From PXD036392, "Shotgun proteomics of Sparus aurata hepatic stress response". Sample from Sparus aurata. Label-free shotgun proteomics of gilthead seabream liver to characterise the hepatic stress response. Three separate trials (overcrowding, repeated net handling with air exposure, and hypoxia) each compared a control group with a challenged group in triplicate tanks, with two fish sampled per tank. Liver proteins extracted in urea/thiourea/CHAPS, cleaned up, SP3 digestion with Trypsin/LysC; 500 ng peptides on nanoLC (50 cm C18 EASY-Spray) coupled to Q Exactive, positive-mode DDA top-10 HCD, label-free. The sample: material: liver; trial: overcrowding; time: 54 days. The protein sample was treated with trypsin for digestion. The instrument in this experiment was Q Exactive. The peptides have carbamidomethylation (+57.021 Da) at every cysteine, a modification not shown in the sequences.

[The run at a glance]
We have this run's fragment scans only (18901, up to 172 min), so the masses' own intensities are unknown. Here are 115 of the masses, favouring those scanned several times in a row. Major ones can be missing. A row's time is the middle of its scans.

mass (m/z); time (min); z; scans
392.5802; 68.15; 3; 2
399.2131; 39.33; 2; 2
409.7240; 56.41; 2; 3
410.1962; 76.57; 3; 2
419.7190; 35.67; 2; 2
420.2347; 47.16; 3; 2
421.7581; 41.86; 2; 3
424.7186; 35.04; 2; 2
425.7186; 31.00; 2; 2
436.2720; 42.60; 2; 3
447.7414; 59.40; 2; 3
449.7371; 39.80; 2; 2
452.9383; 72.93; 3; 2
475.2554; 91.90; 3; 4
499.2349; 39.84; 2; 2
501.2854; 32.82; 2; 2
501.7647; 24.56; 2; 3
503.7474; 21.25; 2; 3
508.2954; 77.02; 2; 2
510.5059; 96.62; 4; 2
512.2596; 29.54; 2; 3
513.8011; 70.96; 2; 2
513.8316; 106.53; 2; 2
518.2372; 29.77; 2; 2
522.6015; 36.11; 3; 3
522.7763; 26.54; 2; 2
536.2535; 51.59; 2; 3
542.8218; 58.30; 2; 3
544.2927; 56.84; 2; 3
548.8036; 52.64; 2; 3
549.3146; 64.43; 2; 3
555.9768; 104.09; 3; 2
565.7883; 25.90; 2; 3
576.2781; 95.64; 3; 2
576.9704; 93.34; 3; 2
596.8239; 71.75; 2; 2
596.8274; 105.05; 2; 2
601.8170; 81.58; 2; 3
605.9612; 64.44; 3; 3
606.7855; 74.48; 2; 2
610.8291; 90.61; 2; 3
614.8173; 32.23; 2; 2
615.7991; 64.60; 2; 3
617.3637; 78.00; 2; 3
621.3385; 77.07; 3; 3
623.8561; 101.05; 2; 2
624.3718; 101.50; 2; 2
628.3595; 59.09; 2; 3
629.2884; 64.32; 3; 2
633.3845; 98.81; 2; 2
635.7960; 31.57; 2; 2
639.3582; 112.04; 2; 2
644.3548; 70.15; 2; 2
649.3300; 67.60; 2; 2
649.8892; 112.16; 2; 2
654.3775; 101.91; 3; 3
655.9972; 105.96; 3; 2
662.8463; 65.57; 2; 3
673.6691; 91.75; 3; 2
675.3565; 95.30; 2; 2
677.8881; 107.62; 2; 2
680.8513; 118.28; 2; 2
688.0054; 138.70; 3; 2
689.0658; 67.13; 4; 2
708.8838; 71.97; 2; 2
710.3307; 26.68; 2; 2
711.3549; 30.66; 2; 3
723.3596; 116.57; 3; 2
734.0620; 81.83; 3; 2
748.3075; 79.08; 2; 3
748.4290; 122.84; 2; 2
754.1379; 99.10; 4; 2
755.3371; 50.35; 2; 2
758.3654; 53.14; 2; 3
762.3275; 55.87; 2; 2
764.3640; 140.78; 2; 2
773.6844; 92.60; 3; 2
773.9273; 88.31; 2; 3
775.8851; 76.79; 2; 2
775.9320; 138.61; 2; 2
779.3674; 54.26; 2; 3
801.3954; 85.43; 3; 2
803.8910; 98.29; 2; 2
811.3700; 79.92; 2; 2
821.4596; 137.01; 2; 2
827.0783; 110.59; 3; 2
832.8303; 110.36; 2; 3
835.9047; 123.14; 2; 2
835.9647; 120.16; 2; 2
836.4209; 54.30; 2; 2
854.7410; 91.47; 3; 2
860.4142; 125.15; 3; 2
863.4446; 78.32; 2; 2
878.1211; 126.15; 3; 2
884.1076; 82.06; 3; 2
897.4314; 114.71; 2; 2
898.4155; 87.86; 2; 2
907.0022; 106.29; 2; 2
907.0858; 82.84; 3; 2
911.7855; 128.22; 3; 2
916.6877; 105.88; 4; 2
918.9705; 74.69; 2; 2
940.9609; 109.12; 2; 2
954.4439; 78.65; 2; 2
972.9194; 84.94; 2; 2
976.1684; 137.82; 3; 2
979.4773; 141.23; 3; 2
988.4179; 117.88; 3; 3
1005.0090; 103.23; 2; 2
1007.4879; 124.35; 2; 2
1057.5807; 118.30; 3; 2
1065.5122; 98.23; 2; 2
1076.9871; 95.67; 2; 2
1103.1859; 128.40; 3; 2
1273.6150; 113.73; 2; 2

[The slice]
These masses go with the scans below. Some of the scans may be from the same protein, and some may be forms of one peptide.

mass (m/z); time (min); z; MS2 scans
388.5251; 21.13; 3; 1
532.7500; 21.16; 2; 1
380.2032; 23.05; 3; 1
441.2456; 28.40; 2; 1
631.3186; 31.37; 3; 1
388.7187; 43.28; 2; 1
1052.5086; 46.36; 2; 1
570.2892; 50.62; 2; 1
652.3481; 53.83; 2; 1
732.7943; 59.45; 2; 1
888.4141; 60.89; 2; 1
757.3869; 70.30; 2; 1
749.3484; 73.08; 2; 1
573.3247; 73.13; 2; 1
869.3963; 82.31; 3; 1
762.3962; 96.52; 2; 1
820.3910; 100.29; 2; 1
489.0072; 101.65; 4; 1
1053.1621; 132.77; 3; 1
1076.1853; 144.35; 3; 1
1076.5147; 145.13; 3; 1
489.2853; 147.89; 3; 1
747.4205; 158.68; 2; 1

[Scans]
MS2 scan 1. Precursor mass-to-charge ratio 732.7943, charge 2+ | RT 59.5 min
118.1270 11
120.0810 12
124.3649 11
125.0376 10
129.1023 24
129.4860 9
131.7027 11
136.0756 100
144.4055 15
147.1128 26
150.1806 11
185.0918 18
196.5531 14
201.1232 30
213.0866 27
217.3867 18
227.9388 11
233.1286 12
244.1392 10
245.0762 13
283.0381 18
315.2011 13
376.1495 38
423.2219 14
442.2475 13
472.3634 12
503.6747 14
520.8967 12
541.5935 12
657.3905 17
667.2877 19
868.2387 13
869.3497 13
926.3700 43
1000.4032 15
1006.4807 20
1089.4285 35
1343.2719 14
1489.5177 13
Best hit: DPYYGSDEDFEK (99%)
Source protein: Low molecular weight phosphotyrosine protein phosphatase (ACP1, A0A671XJT3)
Ions assigned:
mz,ion
147.1128,y1
423.2219,y3
667.2877,y5
869.3497,y7
926.3700,y8
1089.4285,y9
213.0866,b2
376.1495,b3
129.1023,y1-H2O
185.0918,a2
245.0762,int. DE
120.0810,imm F
136.0756,imm Y

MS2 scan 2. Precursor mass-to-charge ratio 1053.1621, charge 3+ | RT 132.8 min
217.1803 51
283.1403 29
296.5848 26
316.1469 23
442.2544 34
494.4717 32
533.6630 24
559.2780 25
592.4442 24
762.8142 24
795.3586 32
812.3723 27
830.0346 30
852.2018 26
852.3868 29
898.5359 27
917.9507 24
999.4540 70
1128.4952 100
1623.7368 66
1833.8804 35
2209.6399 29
Best hit: YAFSANNQPTMVPIPNANVEFGTATEMSR (60%)
Source protein: Metalloendopeptidase (LOC115586108, A0A671XG91), if the peptide is right
Ions assigned:
mz,ion
795.3586,y7
852.3868,y8
999.4540,y9
1128.4952,y10
1623.7368,y15
812.3723,y15++
1833.8804,y17
283.1403,int. PNA

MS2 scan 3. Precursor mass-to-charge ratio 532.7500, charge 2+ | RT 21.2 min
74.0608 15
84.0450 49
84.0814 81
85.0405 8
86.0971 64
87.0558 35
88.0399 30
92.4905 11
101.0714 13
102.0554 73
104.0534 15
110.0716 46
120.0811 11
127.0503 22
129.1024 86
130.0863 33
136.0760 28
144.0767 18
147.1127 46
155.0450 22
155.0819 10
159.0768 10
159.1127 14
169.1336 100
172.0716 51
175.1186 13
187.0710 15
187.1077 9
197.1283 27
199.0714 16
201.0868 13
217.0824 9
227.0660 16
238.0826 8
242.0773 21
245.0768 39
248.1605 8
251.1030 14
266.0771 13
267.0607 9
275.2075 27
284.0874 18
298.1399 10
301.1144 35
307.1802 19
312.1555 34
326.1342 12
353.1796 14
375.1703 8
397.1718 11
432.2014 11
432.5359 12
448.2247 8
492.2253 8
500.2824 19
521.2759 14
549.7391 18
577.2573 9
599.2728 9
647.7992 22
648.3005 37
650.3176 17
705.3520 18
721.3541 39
Best hit: EDVAEMDKK (99%)
Source protein: Alpha-1,4 glucan phosphorylase (PYGL, A0A671WEA0)
Ions assigned:
mz,ion
147.1127,y1
275.2075,y2
521.2759,y4
650.3176,y5
721.3541,y6
245.0768,b2
129.1024,y1-H2O
130.0863,y1-NH3
227.0660,b2-H2O
326.1342,b3-H2O
397.1718,b4-H2O
102.0554,a1
217.0824,a2
375.1703,int. MDK
84.0450,imm E-H2O
84.0814,imm K-NH3
88.0399,imm D
104.0534,imm M

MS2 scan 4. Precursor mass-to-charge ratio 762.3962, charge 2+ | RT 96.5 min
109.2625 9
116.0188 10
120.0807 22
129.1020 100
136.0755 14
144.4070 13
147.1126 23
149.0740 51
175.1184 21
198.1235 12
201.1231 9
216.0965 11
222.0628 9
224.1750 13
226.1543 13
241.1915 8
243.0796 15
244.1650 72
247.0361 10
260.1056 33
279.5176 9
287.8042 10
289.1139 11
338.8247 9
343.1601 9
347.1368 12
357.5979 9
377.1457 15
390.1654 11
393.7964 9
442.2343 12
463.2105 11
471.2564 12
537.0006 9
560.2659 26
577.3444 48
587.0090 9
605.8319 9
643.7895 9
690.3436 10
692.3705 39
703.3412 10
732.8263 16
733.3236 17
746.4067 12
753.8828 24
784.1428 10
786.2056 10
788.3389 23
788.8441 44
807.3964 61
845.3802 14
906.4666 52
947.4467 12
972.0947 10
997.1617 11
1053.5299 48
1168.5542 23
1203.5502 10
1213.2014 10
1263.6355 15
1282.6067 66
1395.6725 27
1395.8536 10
Best hit: KLNDFVDDAAFIR (99%)
Source protein: Alpha-1,4 glucan phosphorylase (PYGL, A0A671WEA0)
Ions assigned:
mz,ion
175.1184,y1
577.3444,y5
692.3705,y6
807.3964,y7
906.4666,y8
1053.5299,y9
1168.5542,y10
1282.6067,y11
1395.6725,y12
471.2564,b4
947.4467,b8
224.1750,b2-H2O
753.8828,parent-NH3++
343.1601,int. LND
377.1457,int. NDF
120.0807,imm F

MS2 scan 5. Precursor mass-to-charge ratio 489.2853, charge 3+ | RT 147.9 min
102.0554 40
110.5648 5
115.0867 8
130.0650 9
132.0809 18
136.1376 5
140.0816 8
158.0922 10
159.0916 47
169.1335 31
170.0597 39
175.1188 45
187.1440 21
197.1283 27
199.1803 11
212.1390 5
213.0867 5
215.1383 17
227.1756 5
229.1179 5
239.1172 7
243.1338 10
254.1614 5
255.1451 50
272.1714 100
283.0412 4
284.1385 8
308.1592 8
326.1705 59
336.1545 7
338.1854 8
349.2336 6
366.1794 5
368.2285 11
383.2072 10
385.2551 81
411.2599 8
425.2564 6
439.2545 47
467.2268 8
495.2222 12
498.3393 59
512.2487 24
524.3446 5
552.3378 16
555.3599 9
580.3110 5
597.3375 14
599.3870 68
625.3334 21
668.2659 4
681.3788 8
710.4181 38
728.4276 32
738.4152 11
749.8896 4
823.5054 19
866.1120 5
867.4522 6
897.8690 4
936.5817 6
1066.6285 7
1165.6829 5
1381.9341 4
Best hit: WPVELLETLLPR (99%)
Source protein: Alpha-1,4 glucan phosphorylase (PYGL, A0A671WEA0)
Ions assigned:
mz,ion
175.1188,y1
272.1714,y2
385.2551,y3
498.3393,y4
599.3870,y5
728.4276,y6
284.1385,b2
383.2072,b3
512.2487,b4
625.3334,b5
738.4152,b6
867.4522,b7
158.0922,y1-NH3
254.1614,y2-H2O
255.1451,y2-NH3
368.2285,y3-NH3
710.4181,y6-H2O
823.5054,y7-H2O
936.5817,y8-H2O
1165.6829,y10-NH3
597.3375,a5
169.1335,int. PV-CO
187.1440,int. TL-CO
197.1283,int. PV
199.1803,int. LL-CO
215.1383,int. TL
227.1756,int. LL
229.1179,int. VE
243.1338,int. EL
308.1592,int. PVE-H2O
326.1705,int. PVE
439.2545,int. PVEL
552.3378,int. PVELL
681.3788,int. PVELLE
102.0554,imm E
159.0916,imm W

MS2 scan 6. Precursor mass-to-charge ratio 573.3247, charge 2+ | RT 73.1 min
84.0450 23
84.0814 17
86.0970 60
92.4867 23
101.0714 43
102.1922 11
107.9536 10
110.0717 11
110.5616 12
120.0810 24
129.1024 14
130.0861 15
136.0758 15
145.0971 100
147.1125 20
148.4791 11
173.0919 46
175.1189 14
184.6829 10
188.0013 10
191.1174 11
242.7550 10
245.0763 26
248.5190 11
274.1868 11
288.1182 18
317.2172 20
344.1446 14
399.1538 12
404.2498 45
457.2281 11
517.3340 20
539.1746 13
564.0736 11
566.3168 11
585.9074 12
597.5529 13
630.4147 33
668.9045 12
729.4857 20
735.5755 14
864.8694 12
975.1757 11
Best hit: TADEVLISGIK (99%)
Source protein: Sorting nexin (SNX5, A0A671YVH5)
Ions assigned:
mz,ion
147.1125,y1
317.2172,y3
404.2498,y4
517.3340,y5
630.4147,y6
729.4857,y7
173.0919,b2
288.1182,b3
129.1024,y1-H2O
130.0861,y1-NH3
399.1538,b4-H2O
145.0971,a2
245.0763,int. DE
344.1446,int. DEV
457.2281,int. DEVL
84.0450,imm E-H2O
84.0814,imm K-NH3
86.0970,imm L/I

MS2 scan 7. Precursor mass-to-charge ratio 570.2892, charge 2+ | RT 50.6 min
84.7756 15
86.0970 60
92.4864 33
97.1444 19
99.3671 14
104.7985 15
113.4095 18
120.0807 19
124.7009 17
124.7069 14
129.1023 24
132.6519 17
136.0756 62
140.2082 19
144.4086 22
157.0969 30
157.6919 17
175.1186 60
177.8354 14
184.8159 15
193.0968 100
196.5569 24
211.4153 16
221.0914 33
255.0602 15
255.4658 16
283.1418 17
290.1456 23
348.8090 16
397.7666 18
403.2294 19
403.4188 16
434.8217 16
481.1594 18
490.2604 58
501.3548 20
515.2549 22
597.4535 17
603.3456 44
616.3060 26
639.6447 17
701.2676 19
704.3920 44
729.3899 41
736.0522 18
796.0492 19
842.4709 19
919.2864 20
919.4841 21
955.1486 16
Best hit: GYSQTLSLDR (99%)
Source protein: Metalloendopeptidase (LOC115586108, A0A671XG91)
Ions assigned:
mz,ion
175.1186,y1
290.1456,y2
403.2294,y3
490.2604,y4
603.3456,y5
704.3920,y6
919.4841,y8
221.0914,b2
193.0968,a2
86.0970,imm L/I
136.0756,imm Y
Looks chimeric with: VGAALLTPENR [z=2] - b2 157.0969, y4 515.2549, y5 616.3060, y6 729.3899, y7 842.4709

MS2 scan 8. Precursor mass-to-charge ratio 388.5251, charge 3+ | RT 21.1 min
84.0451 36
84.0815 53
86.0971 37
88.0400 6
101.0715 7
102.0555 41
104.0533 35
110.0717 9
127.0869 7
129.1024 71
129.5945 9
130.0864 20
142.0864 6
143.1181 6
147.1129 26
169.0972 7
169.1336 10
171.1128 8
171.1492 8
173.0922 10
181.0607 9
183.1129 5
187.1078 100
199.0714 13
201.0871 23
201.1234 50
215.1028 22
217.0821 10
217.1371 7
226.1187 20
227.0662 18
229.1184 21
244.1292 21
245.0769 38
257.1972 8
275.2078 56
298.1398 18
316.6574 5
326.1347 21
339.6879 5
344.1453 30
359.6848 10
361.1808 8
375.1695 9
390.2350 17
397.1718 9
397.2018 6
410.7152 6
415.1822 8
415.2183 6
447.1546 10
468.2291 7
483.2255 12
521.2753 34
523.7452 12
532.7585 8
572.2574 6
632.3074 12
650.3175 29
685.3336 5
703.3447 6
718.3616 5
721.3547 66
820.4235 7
Compared with scan 3, the neutral mass is about 99.07 Da heavier. Shared peaks include scan 3's y1, y2, y4, y5 and y6. Shifted by that mass: that scan's b2 to 344.1453 (b3 here).
Best hit: VEDVAEMDKK (99%)
Source protein: Alpha-1,4 glucan phosphorylase (PYGL, A0A671WEA0)
Ions assigned:
mz,ion
147.1129,y1
275.2078,y2
390.2350,y3
521.2753,y4
650.3175,y5
721.3547,y6
361.1808,y6++
820.4235,y7
410.7152,y7++
468.2291,y8++
229.1184,b2
344.1453,b3
129.1024,y1-H2O
130.0864,y1-NH3
257.1972,y2-H2O
129.5945,y2-NH3++
187.1078,y3-NH3++
632.3074,y5-H2O
316.6574,y5-H2O++
703.3447,y6-H2O
523.7452,y9-H2O++
326.1347,b3-H2O
201.1234,a2
143.1181,int. VA-CO
171.1128,int. VA
173.0922,int. AE-CO
201.0871,int. AE
215.1028,int. DV
217.0821,int. ED-CO
227.0662,int. ED-H2O
244.1292,int. DK
245.0769,int. ED
375.1695,int. MDK
415.1822,int. EDVA
447.1546,int. AEMD
84.0451,imm E-H2O
84.0815,imm K-NH3
88.0400,imm D
102.0555,imm E
104.0533,imm M

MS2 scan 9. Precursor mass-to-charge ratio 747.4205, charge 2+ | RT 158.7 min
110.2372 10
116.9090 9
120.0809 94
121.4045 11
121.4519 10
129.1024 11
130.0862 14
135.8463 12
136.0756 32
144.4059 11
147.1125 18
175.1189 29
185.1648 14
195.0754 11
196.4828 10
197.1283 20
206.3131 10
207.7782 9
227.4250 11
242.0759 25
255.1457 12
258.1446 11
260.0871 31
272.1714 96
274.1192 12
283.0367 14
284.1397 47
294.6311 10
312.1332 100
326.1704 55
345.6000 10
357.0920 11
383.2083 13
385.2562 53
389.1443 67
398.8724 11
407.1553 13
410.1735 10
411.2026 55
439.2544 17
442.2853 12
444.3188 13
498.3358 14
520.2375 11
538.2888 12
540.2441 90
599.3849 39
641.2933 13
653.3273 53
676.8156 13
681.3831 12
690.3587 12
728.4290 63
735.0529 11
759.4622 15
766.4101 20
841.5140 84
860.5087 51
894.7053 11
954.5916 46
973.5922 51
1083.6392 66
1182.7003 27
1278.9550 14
Relative to scan 5, this peptide measures about 27.99 Da heavier. The peaks in common include that scan's y1, y2, y3, y4, y5 and y6. Shifted by that mass: scan 5's b2 to 312.1332, b3 to 411.2026, b4 to 540.2441, b5 to 653.3273, b6 to 766.4101.
Best hit: [+27.9949]-WPVELLETLLPR (90%)
Source protein: Alpha-1,4 glucan phosphorylase (PYGL, A0A671WEA0)
Ions assigned:
mz,ion
175.1189,y1
272.1714,y2
385.2562,y3
498.3358,y4
599.3849,y5
728.4290,y6
841.5140,y7
954.5916,y8
1083.6392,y9
1182.7003,y10
312.1332,b2
411.2026,b3
540.2441,b4
653.3273,b5
766.4101,b6
255.1457,y2-NH3
284.1397,a2
383.2083,a3
197.1283,int. PV
326.1704,int. PVE
439.2544,int. PVEL
681.3831,int. PVELLE

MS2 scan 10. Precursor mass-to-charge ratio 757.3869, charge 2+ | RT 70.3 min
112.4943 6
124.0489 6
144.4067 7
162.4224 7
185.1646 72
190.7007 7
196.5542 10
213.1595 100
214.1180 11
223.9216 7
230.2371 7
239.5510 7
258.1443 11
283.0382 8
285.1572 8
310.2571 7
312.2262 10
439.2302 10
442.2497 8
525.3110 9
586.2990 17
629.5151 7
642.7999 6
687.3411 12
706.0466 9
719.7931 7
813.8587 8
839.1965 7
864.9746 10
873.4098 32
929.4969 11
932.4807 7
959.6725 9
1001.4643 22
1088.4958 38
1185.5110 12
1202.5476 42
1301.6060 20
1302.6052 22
Best hit: VLVNSQDATFTYR (99%)
Source protein: Alpha glucosidase 2 (gaa2, A0A671TJB7)
Ions assigned:
mz,ion
439.2302,y3
586.2990,y4
687.3411,y5
873.4098,y7
1001.4643,y8
1088.4958,y9
1202.5476,y10
1301.6060,y11
213.1595,b2
312.2262,b3
1185.5110,y10-NH3
642.7999,y11-NH3++
185.1646,a2
214.1180,int. VN
1302.6052,y11 iso1

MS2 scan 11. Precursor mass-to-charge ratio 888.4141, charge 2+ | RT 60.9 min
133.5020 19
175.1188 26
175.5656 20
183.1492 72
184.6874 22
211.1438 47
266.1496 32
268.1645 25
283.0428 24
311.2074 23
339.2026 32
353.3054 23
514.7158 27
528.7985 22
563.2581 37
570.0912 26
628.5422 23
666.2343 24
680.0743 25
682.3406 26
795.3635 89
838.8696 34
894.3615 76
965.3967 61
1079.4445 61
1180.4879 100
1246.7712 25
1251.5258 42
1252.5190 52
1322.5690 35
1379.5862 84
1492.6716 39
Best hit: VSPLGAATNASEDQMER (99%)
Source protein: Aminopeptidase like 1 (NPEPL1, A0A671YI76)
Ions assigned:
mz,ion
175.1188,y1
563.2581,y4
894.3615,y7
965.3967,y8
1079.4445,y9
1180.4879,y10
1251.5258,y11
1322.5690,y12
1379.5862,y13
1492.6716,y14
795.3635,y15++
266.1496,b3-H2O
183.1492,int. PL-CO
211.1438,int. PL
268.1645,int. PLG
339.2026,int. PLGA
1252.5190,y11 iso1

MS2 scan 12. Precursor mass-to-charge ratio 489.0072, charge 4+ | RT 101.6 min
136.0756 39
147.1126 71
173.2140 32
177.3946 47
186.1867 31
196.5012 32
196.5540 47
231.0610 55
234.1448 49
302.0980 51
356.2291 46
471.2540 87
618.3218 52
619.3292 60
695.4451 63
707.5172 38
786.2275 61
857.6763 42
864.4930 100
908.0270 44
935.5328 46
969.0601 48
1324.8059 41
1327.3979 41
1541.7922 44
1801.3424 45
Best hit: KLNDFVDDAAFIRDVSK (90%)
Source protein: Alpha-1,4 glucan phosphorylase (PYGL, A0A671WEA0)
Ions assigned:
mz,ion
147.1126,y1
234.1448,y2
864.4930,y7
935.5328,y8
356.2291,b3
471.2540,b4
618.3218,b5
302.0980,int. DDA

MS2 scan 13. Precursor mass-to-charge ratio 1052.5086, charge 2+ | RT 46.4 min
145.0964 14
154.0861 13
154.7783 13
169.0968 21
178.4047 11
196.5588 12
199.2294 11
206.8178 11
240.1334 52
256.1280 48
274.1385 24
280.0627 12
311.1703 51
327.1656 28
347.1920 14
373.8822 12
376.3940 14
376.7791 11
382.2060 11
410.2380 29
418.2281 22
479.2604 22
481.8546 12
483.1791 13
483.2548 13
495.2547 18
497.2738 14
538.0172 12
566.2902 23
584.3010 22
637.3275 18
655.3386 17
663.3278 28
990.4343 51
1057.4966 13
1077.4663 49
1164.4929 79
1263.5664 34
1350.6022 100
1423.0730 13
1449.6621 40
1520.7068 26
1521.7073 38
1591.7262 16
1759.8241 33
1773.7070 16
Best hit: TATAPAAAVSVSSPDDSSAAAEK (99%)
Source protein: PYM homolog 1, exon junction complex associated factor (PYM1, A0A671U422)
Ions assigned:
mz,ion
347.1920,y3
418.2281,y4
663.3278,y7
990.4343,y10
1077.4663,y11
1164.4929,y12
1263.5664,y13
1350.6022,y14
1449.6621,y15
1520.7068,y16
1591.7262,y17
1759.8241,y19
274.1385,b3
584.3010,b7
655.3386,b8
256.1280,b3-H2O
327.1656,b4-H2O
495.2547,b6-H2O
566.2902,b7-H2O
637.3275,b8-H2O
145.0964,a2
169.0968,int. AP
240.1334,int. APA
311.1703,int. APAA
410.2380,int. PAAAV
497.2738,int. PAAAVS
1521.7073,y16 iso1

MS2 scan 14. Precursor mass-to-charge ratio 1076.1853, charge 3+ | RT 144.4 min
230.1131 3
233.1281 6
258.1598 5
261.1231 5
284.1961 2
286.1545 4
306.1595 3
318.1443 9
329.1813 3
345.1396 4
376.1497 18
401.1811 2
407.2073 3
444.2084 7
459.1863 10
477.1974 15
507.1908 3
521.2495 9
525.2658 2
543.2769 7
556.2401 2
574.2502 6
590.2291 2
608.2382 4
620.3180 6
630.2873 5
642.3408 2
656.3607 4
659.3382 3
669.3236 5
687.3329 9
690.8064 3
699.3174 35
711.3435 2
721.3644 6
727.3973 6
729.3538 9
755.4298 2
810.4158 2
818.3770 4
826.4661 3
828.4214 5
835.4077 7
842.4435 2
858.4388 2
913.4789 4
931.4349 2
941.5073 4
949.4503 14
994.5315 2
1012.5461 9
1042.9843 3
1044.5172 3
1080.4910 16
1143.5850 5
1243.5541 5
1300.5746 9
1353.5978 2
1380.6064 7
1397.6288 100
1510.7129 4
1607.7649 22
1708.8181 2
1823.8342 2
Best hit: WVDTQVVLAMPYDTPIPGYMNNTVNTMR (99%)
Source protein: Alpha-1,4 glucan phosphorylase (PYGL, A0A671WEA0)
Ions assigned:
mz,ion
306.1595,y2
407.2073,y3
521.2495,y4
620.3180,y5
721.3644,y6
835.4077,y7
949.4503,y8
1080.4910,y9
1243.5541,y10
1300.5746,y11
1397.6288,y12
699.3174,y12++
1510.7129,y13
1607.7649,y14
1708.8181,y15
1823.8342,y16
286.1545,b2
401.1811,b3
630.2873,b5
729.3538,b6
828.4214,b7
941.5073,b8
1012.5461,b9
1143.5850,b10
818.3770,y7-NH3
931.4349,y8-H2O
1380.6064,y12-NH3
690.8064,y12-NH3++
711.3435,b6-H2O
810.4158,b7-H2O
994.5315,b9-H2O
258.1598,a2
230.1131,int. TQ
233.1281,int. PY-CO
261.1231,int. PY
284.1961,int. VLA
318.1443,int. PGY
329.1813,int. TQV
345.1396,int. DTQ
376.1497,int. PYD
444.2084,int. VDTQ
477.1974,int. PYDT
507.1908,int. MPYD
574.2502,int. PYDTP
687.3329,int. PYDTPI

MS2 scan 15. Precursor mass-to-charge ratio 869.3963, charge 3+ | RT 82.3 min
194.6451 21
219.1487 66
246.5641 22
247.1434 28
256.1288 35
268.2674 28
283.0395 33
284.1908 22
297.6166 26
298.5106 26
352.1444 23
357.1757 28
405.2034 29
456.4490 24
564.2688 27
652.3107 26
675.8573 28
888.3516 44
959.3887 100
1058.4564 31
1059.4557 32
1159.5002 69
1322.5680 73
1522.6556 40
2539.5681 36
Best hit: VFTTATVSGGYAEYTVADDDCVHK (90%)
Source protein: Crystallin, zeta (quinone reductase) (CRYZ, A0A671VR93)
Ions assigned:
mz,ion
888.3516,y7
959.3887,y8
1058.4564,y9
1159.5002,y10
1322.5680,y11
1522.6556,y13
247.1434,b2
219.1487,a2
1059.4557,y9 iso1

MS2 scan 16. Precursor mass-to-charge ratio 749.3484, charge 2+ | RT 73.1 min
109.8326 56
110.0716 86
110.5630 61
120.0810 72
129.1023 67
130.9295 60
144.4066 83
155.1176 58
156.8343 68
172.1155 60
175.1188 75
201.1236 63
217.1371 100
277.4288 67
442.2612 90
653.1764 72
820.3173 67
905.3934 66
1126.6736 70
Best hit: unassigned

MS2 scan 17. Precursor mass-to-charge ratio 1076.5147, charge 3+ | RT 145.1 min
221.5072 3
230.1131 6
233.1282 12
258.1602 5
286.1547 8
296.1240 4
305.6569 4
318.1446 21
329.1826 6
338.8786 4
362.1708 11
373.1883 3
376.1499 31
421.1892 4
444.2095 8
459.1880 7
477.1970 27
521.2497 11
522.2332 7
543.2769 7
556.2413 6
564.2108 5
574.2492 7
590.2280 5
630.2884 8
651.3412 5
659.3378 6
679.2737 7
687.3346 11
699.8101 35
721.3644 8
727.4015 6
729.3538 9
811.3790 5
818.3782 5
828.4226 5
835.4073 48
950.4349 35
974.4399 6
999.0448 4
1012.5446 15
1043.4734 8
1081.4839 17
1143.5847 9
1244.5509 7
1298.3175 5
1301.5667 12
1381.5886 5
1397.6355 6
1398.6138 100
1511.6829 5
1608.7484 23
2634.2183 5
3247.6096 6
Compared with scan 14, this peptide measures about 0.99 Da heavier. Recurring here: that scan's b5, b6, b7, b9, b10, y4, y6 and y7. Shifted by that mass, divided by the ion's charge: scan 14's y8 to 950.4349, y9 to 1081.4839, y11 to 1301.5667, y12 to 1398.6138, y12++ to 699.8101.
Best hit: WVDTQVVLAMPYDTPIPGYMN[+0.9840]NTVNTMR (98%)
Source protein: Alpha-1,4 glucan phosphorylase (PYGL, A0A671WEA0)
Ions assigned:
mz,ion
521.2497,y4
721.3644,y6
835.4073,y7
950.4349,y8
1081.4839,y9
1301.5667,y11
1398.6138,y12
699.8101,y12++
1511.6829,y13
1608.7484,y14
286.1547,b2
630.2884,b5
729.3538,b6
828.4226,b7
1012.5446,b9
1143.5847,b10
818.3782,y7-NH3
1381.5886,y12-NH3
258.1602,a2
373.1883,a3
230.1131,int. TQ
318.1446,int. PGY
329.1826,int. TQV
376.1499,int. PYD
444.2095,int. VDTQ
477.1970,int. PYDT
564.2108,int. PGYMN[+0.9840]
574.2492,int. PYDTP
687.3346,int. PYDTPI

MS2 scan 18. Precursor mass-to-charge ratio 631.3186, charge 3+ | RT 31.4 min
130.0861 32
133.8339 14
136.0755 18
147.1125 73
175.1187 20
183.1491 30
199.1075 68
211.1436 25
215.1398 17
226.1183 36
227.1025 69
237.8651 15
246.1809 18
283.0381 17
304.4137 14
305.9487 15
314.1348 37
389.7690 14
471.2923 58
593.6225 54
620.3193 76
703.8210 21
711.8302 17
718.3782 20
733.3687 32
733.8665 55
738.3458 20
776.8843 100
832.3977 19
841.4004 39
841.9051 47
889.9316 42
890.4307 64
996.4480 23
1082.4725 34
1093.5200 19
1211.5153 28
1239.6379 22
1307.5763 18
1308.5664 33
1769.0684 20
Best hit: IPESPEPQREEEPQVK (99%)
Source protein: SEC23 interacting protein (SEC23IP, A0A671XRP5)
Ions assigned:
mz,ion
147.1125,y1
246.1809,y2
471.2923,y4
1239.6379,y10
620.3193,y10++
733.3687,y12++
776.8843,y13++
841.4004,y14++
889.9316,y15++
593.6225,y15+++
211.1436,b2
130.0861,y1-NH3
832.3977,y14-H2O++
183.1491,a2
199.1075,int. PE-CO
226.1183,int. PQ
227.1025,int. PE
314.1348,int. PES
733.8665,y12++ iso1
841.9051,y14++ iso1
890.4307,y15++ iso1

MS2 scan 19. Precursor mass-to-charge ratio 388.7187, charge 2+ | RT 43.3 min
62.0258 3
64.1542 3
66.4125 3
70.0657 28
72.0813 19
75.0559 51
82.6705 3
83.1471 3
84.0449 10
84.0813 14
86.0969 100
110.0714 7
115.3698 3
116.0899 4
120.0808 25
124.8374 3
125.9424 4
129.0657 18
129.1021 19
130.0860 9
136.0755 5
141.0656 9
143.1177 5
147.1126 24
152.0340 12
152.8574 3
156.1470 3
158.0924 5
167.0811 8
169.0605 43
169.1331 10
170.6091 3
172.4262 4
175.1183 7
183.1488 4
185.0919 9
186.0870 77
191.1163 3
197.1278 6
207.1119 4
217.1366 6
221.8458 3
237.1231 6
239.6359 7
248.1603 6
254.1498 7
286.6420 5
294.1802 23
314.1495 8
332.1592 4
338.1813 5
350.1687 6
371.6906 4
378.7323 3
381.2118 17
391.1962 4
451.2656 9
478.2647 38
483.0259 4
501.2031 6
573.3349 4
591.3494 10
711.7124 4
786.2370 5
Best hit: GQLPSFK (85%)
Source protein: Glutathione S-transferase rho (LOC115578778, A0A671U4W1)
Ions assigned:
mz,ion
147.1126,y1
294.1802,y2
381.2118,y3
478.2647,y4
239.6359,y4++
591.3494,y5
186.0870,b2
129.1021,y1-H2O
130.0860,y1-NH3
573.3349,y5-H2O
169.0605,b2-NH3
158.0924,a2
167.0811,int. PS-H2O
185.0919,int. PS
314.1495,int. PSF-H2O
332.1592,int. PSF
70.0657,imm P
84.0449,imm Q-NH3
84.0813,imm K-NH3
86.0969,imm L/I
120.0808,imm F

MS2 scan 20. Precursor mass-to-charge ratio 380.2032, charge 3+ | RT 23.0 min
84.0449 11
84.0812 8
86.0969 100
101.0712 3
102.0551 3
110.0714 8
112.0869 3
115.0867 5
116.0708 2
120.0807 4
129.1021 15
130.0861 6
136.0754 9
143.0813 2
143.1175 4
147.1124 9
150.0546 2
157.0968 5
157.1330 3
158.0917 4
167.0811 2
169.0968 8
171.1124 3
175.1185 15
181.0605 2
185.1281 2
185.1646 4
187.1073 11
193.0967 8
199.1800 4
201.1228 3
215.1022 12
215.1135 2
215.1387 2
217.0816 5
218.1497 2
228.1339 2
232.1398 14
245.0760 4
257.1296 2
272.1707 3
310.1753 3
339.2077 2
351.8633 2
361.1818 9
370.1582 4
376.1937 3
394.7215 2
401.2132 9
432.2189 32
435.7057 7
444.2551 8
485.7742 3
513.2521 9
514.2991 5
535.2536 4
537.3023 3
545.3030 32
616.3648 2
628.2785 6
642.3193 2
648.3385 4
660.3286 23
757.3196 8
Best hit: no peptide assigned

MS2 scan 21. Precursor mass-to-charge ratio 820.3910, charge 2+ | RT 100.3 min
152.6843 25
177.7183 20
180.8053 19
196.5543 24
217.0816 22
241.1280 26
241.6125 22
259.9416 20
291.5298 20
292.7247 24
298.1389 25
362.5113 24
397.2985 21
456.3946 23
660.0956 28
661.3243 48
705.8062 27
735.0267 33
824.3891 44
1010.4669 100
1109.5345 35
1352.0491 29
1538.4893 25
Best hit: DTVTNVWYSVNGER (90%)
Source protein: Eukaryotic translation initiation factor 3 subunit I (EIF3I, A0A671THB7)
Ions assigned:
mz,ion
661.3243,y6
824.3891,y7
1010.4669,y8
1109.5345,y9
217.0816,b2
298.1389,b3-H2O

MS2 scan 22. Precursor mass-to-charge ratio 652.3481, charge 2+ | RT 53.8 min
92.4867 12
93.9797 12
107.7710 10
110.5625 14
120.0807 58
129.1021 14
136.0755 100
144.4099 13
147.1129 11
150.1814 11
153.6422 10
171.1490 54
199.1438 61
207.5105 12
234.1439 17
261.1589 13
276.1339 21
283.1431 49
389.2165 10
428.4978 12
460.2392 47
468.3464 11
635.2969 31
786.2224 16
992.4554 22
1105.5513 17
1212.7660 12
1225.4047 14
Best hit: VVIFQQEPESK (99%)
Source protein: a variant or close relative of Serine/threonine-protein phosphatase 2A 55 kDa regulatory subunit B (PPP2R2D, A0A671UZX2)
Ions assigned:
mz,ion
147.1129,y1
234.1439,y2
460.2392,y4
1105.5513,y9
199.1438,b2
129.1021,y1-H2O
171.1490,a2
261.1589,int. IF
276.1339,int. FQ
389.2165,int. IFQ
120.0807,imm F

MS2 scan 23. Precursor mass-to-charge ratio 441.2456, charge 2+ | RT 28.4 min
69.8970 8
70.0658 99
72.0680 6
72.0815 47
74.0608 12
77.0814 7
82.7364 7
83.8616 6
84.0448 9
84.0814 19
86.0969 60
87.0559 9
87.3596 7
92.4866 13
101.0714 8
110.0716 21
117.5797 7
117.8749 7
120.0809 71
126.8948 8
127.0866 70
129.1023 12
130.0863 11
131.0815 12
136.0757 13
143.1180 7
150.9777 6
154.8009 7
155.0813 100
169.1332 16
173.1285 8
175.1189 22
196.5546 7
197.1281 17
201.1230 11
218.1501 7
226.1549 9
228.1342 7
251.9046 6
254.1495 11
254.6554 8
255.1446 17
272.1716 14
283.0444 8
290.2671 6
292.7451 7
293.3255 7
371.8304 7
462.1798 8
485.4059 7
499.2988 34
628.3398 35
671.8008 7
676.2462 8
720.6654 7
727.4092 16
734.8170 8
Best hit: GPVEINPR (99%)
Source protein: Crystallin, zeta (quinone reductase) (CRYZ, A0A671VR93)
Ions assigned:
mz,ion
175.1189,y1
272.1716,y2
499.2988,y4
628.3398,y5
727.4092,y6
155.0813,b2
254.1495,b3
255.1446,y2-NH3
127.0866,a2
226.1549,a3
169.1332,int. PV-CO
197.1281,int. PV
228.1342,int. IN
70.0658,imm P
72.0815,imm V
84.0448,imm E-H2O
86.0969,imm L/I
87.0559,imm N

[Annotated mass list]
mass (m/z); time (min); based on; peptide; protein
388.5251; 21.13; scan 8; VEDVAEMDKK; PYGL
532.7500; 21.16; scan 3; EDVAEMDKK; PYGL
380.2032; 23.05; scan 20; unknown; -
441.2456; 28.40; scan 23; GPVEINPR; CRYZ
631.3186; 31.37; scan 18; IPESPEPQREEEPQVK; SEC23IP
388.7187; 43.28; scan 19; GQLPSFK; Glutathione S-transferase rho (A0A671U4W1)
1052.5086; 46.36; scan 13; TATAPAAAVSVSSPDDSSAAAEK; PYM1
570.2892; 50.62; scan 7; GYSQTLSLDR; Metalloendopeptidase (A0A671XG91)
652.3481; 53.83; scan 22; VVIFQQEPESK; a variant or close relative of PPP2R2D
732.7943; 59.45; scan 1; DPYYGSDEDFEK; ACP1
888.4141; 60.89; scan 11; VSPLGAATNASEDQMER; NPEPL1
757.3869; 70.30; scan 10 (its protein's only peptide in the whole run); VLVNSQDATFTYR; gaa2 (rests on one peptide)
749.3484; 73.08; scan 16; unknown; -
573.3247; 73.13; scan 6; TADEVLISGIK; SNX5
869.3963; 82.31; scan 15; VFTTATVSGGYAEYTVADDDCVHK; CRYZ
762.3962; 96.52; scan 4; KLNDFVDDAAFIR; PYGL
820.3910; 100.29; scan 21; DTVTNVWYSVNGER; EIF3I
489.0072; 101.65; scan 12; KLNDFVDDAAFIRDVSK; PYGL
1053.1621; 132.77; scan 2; YAFSANNQPTMVPIPNANVEFGTATEMSR (uncertain); Metalloendopeptidase (A0A671XG91), if the peptide is right
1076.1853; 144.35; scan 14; WVDTQVVLAMPYDTPIPGYMNNTVNTMR; PYGL
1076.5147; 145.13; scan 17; WVDTQVVLAMPYDTPIPGYMN[+0.9840]NTVNTMR; PYGL
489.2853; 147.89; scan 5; WPVELLETLLPR; PYGL
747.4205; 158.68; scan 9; [+27.9949]-WPVELLETLLPR; PYGL

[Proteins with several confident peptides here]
- Scans 3, 4, 5, 8, 9, 12, 14 and 17: 6 peptides of Alpha-1,4 glucan phosphorylase (PYGL, A0A671WEA0). These scans cover residues 216-243, 386-397, 519-535 and 714-723 of its 853 residues.
- Scans 15 and 23: 2 peptides of Crystallin, zeta (quinone reductase) (CRYZ, A0A671VR93). These scans cover residues 93-116 and 250-257 of its 329 residues.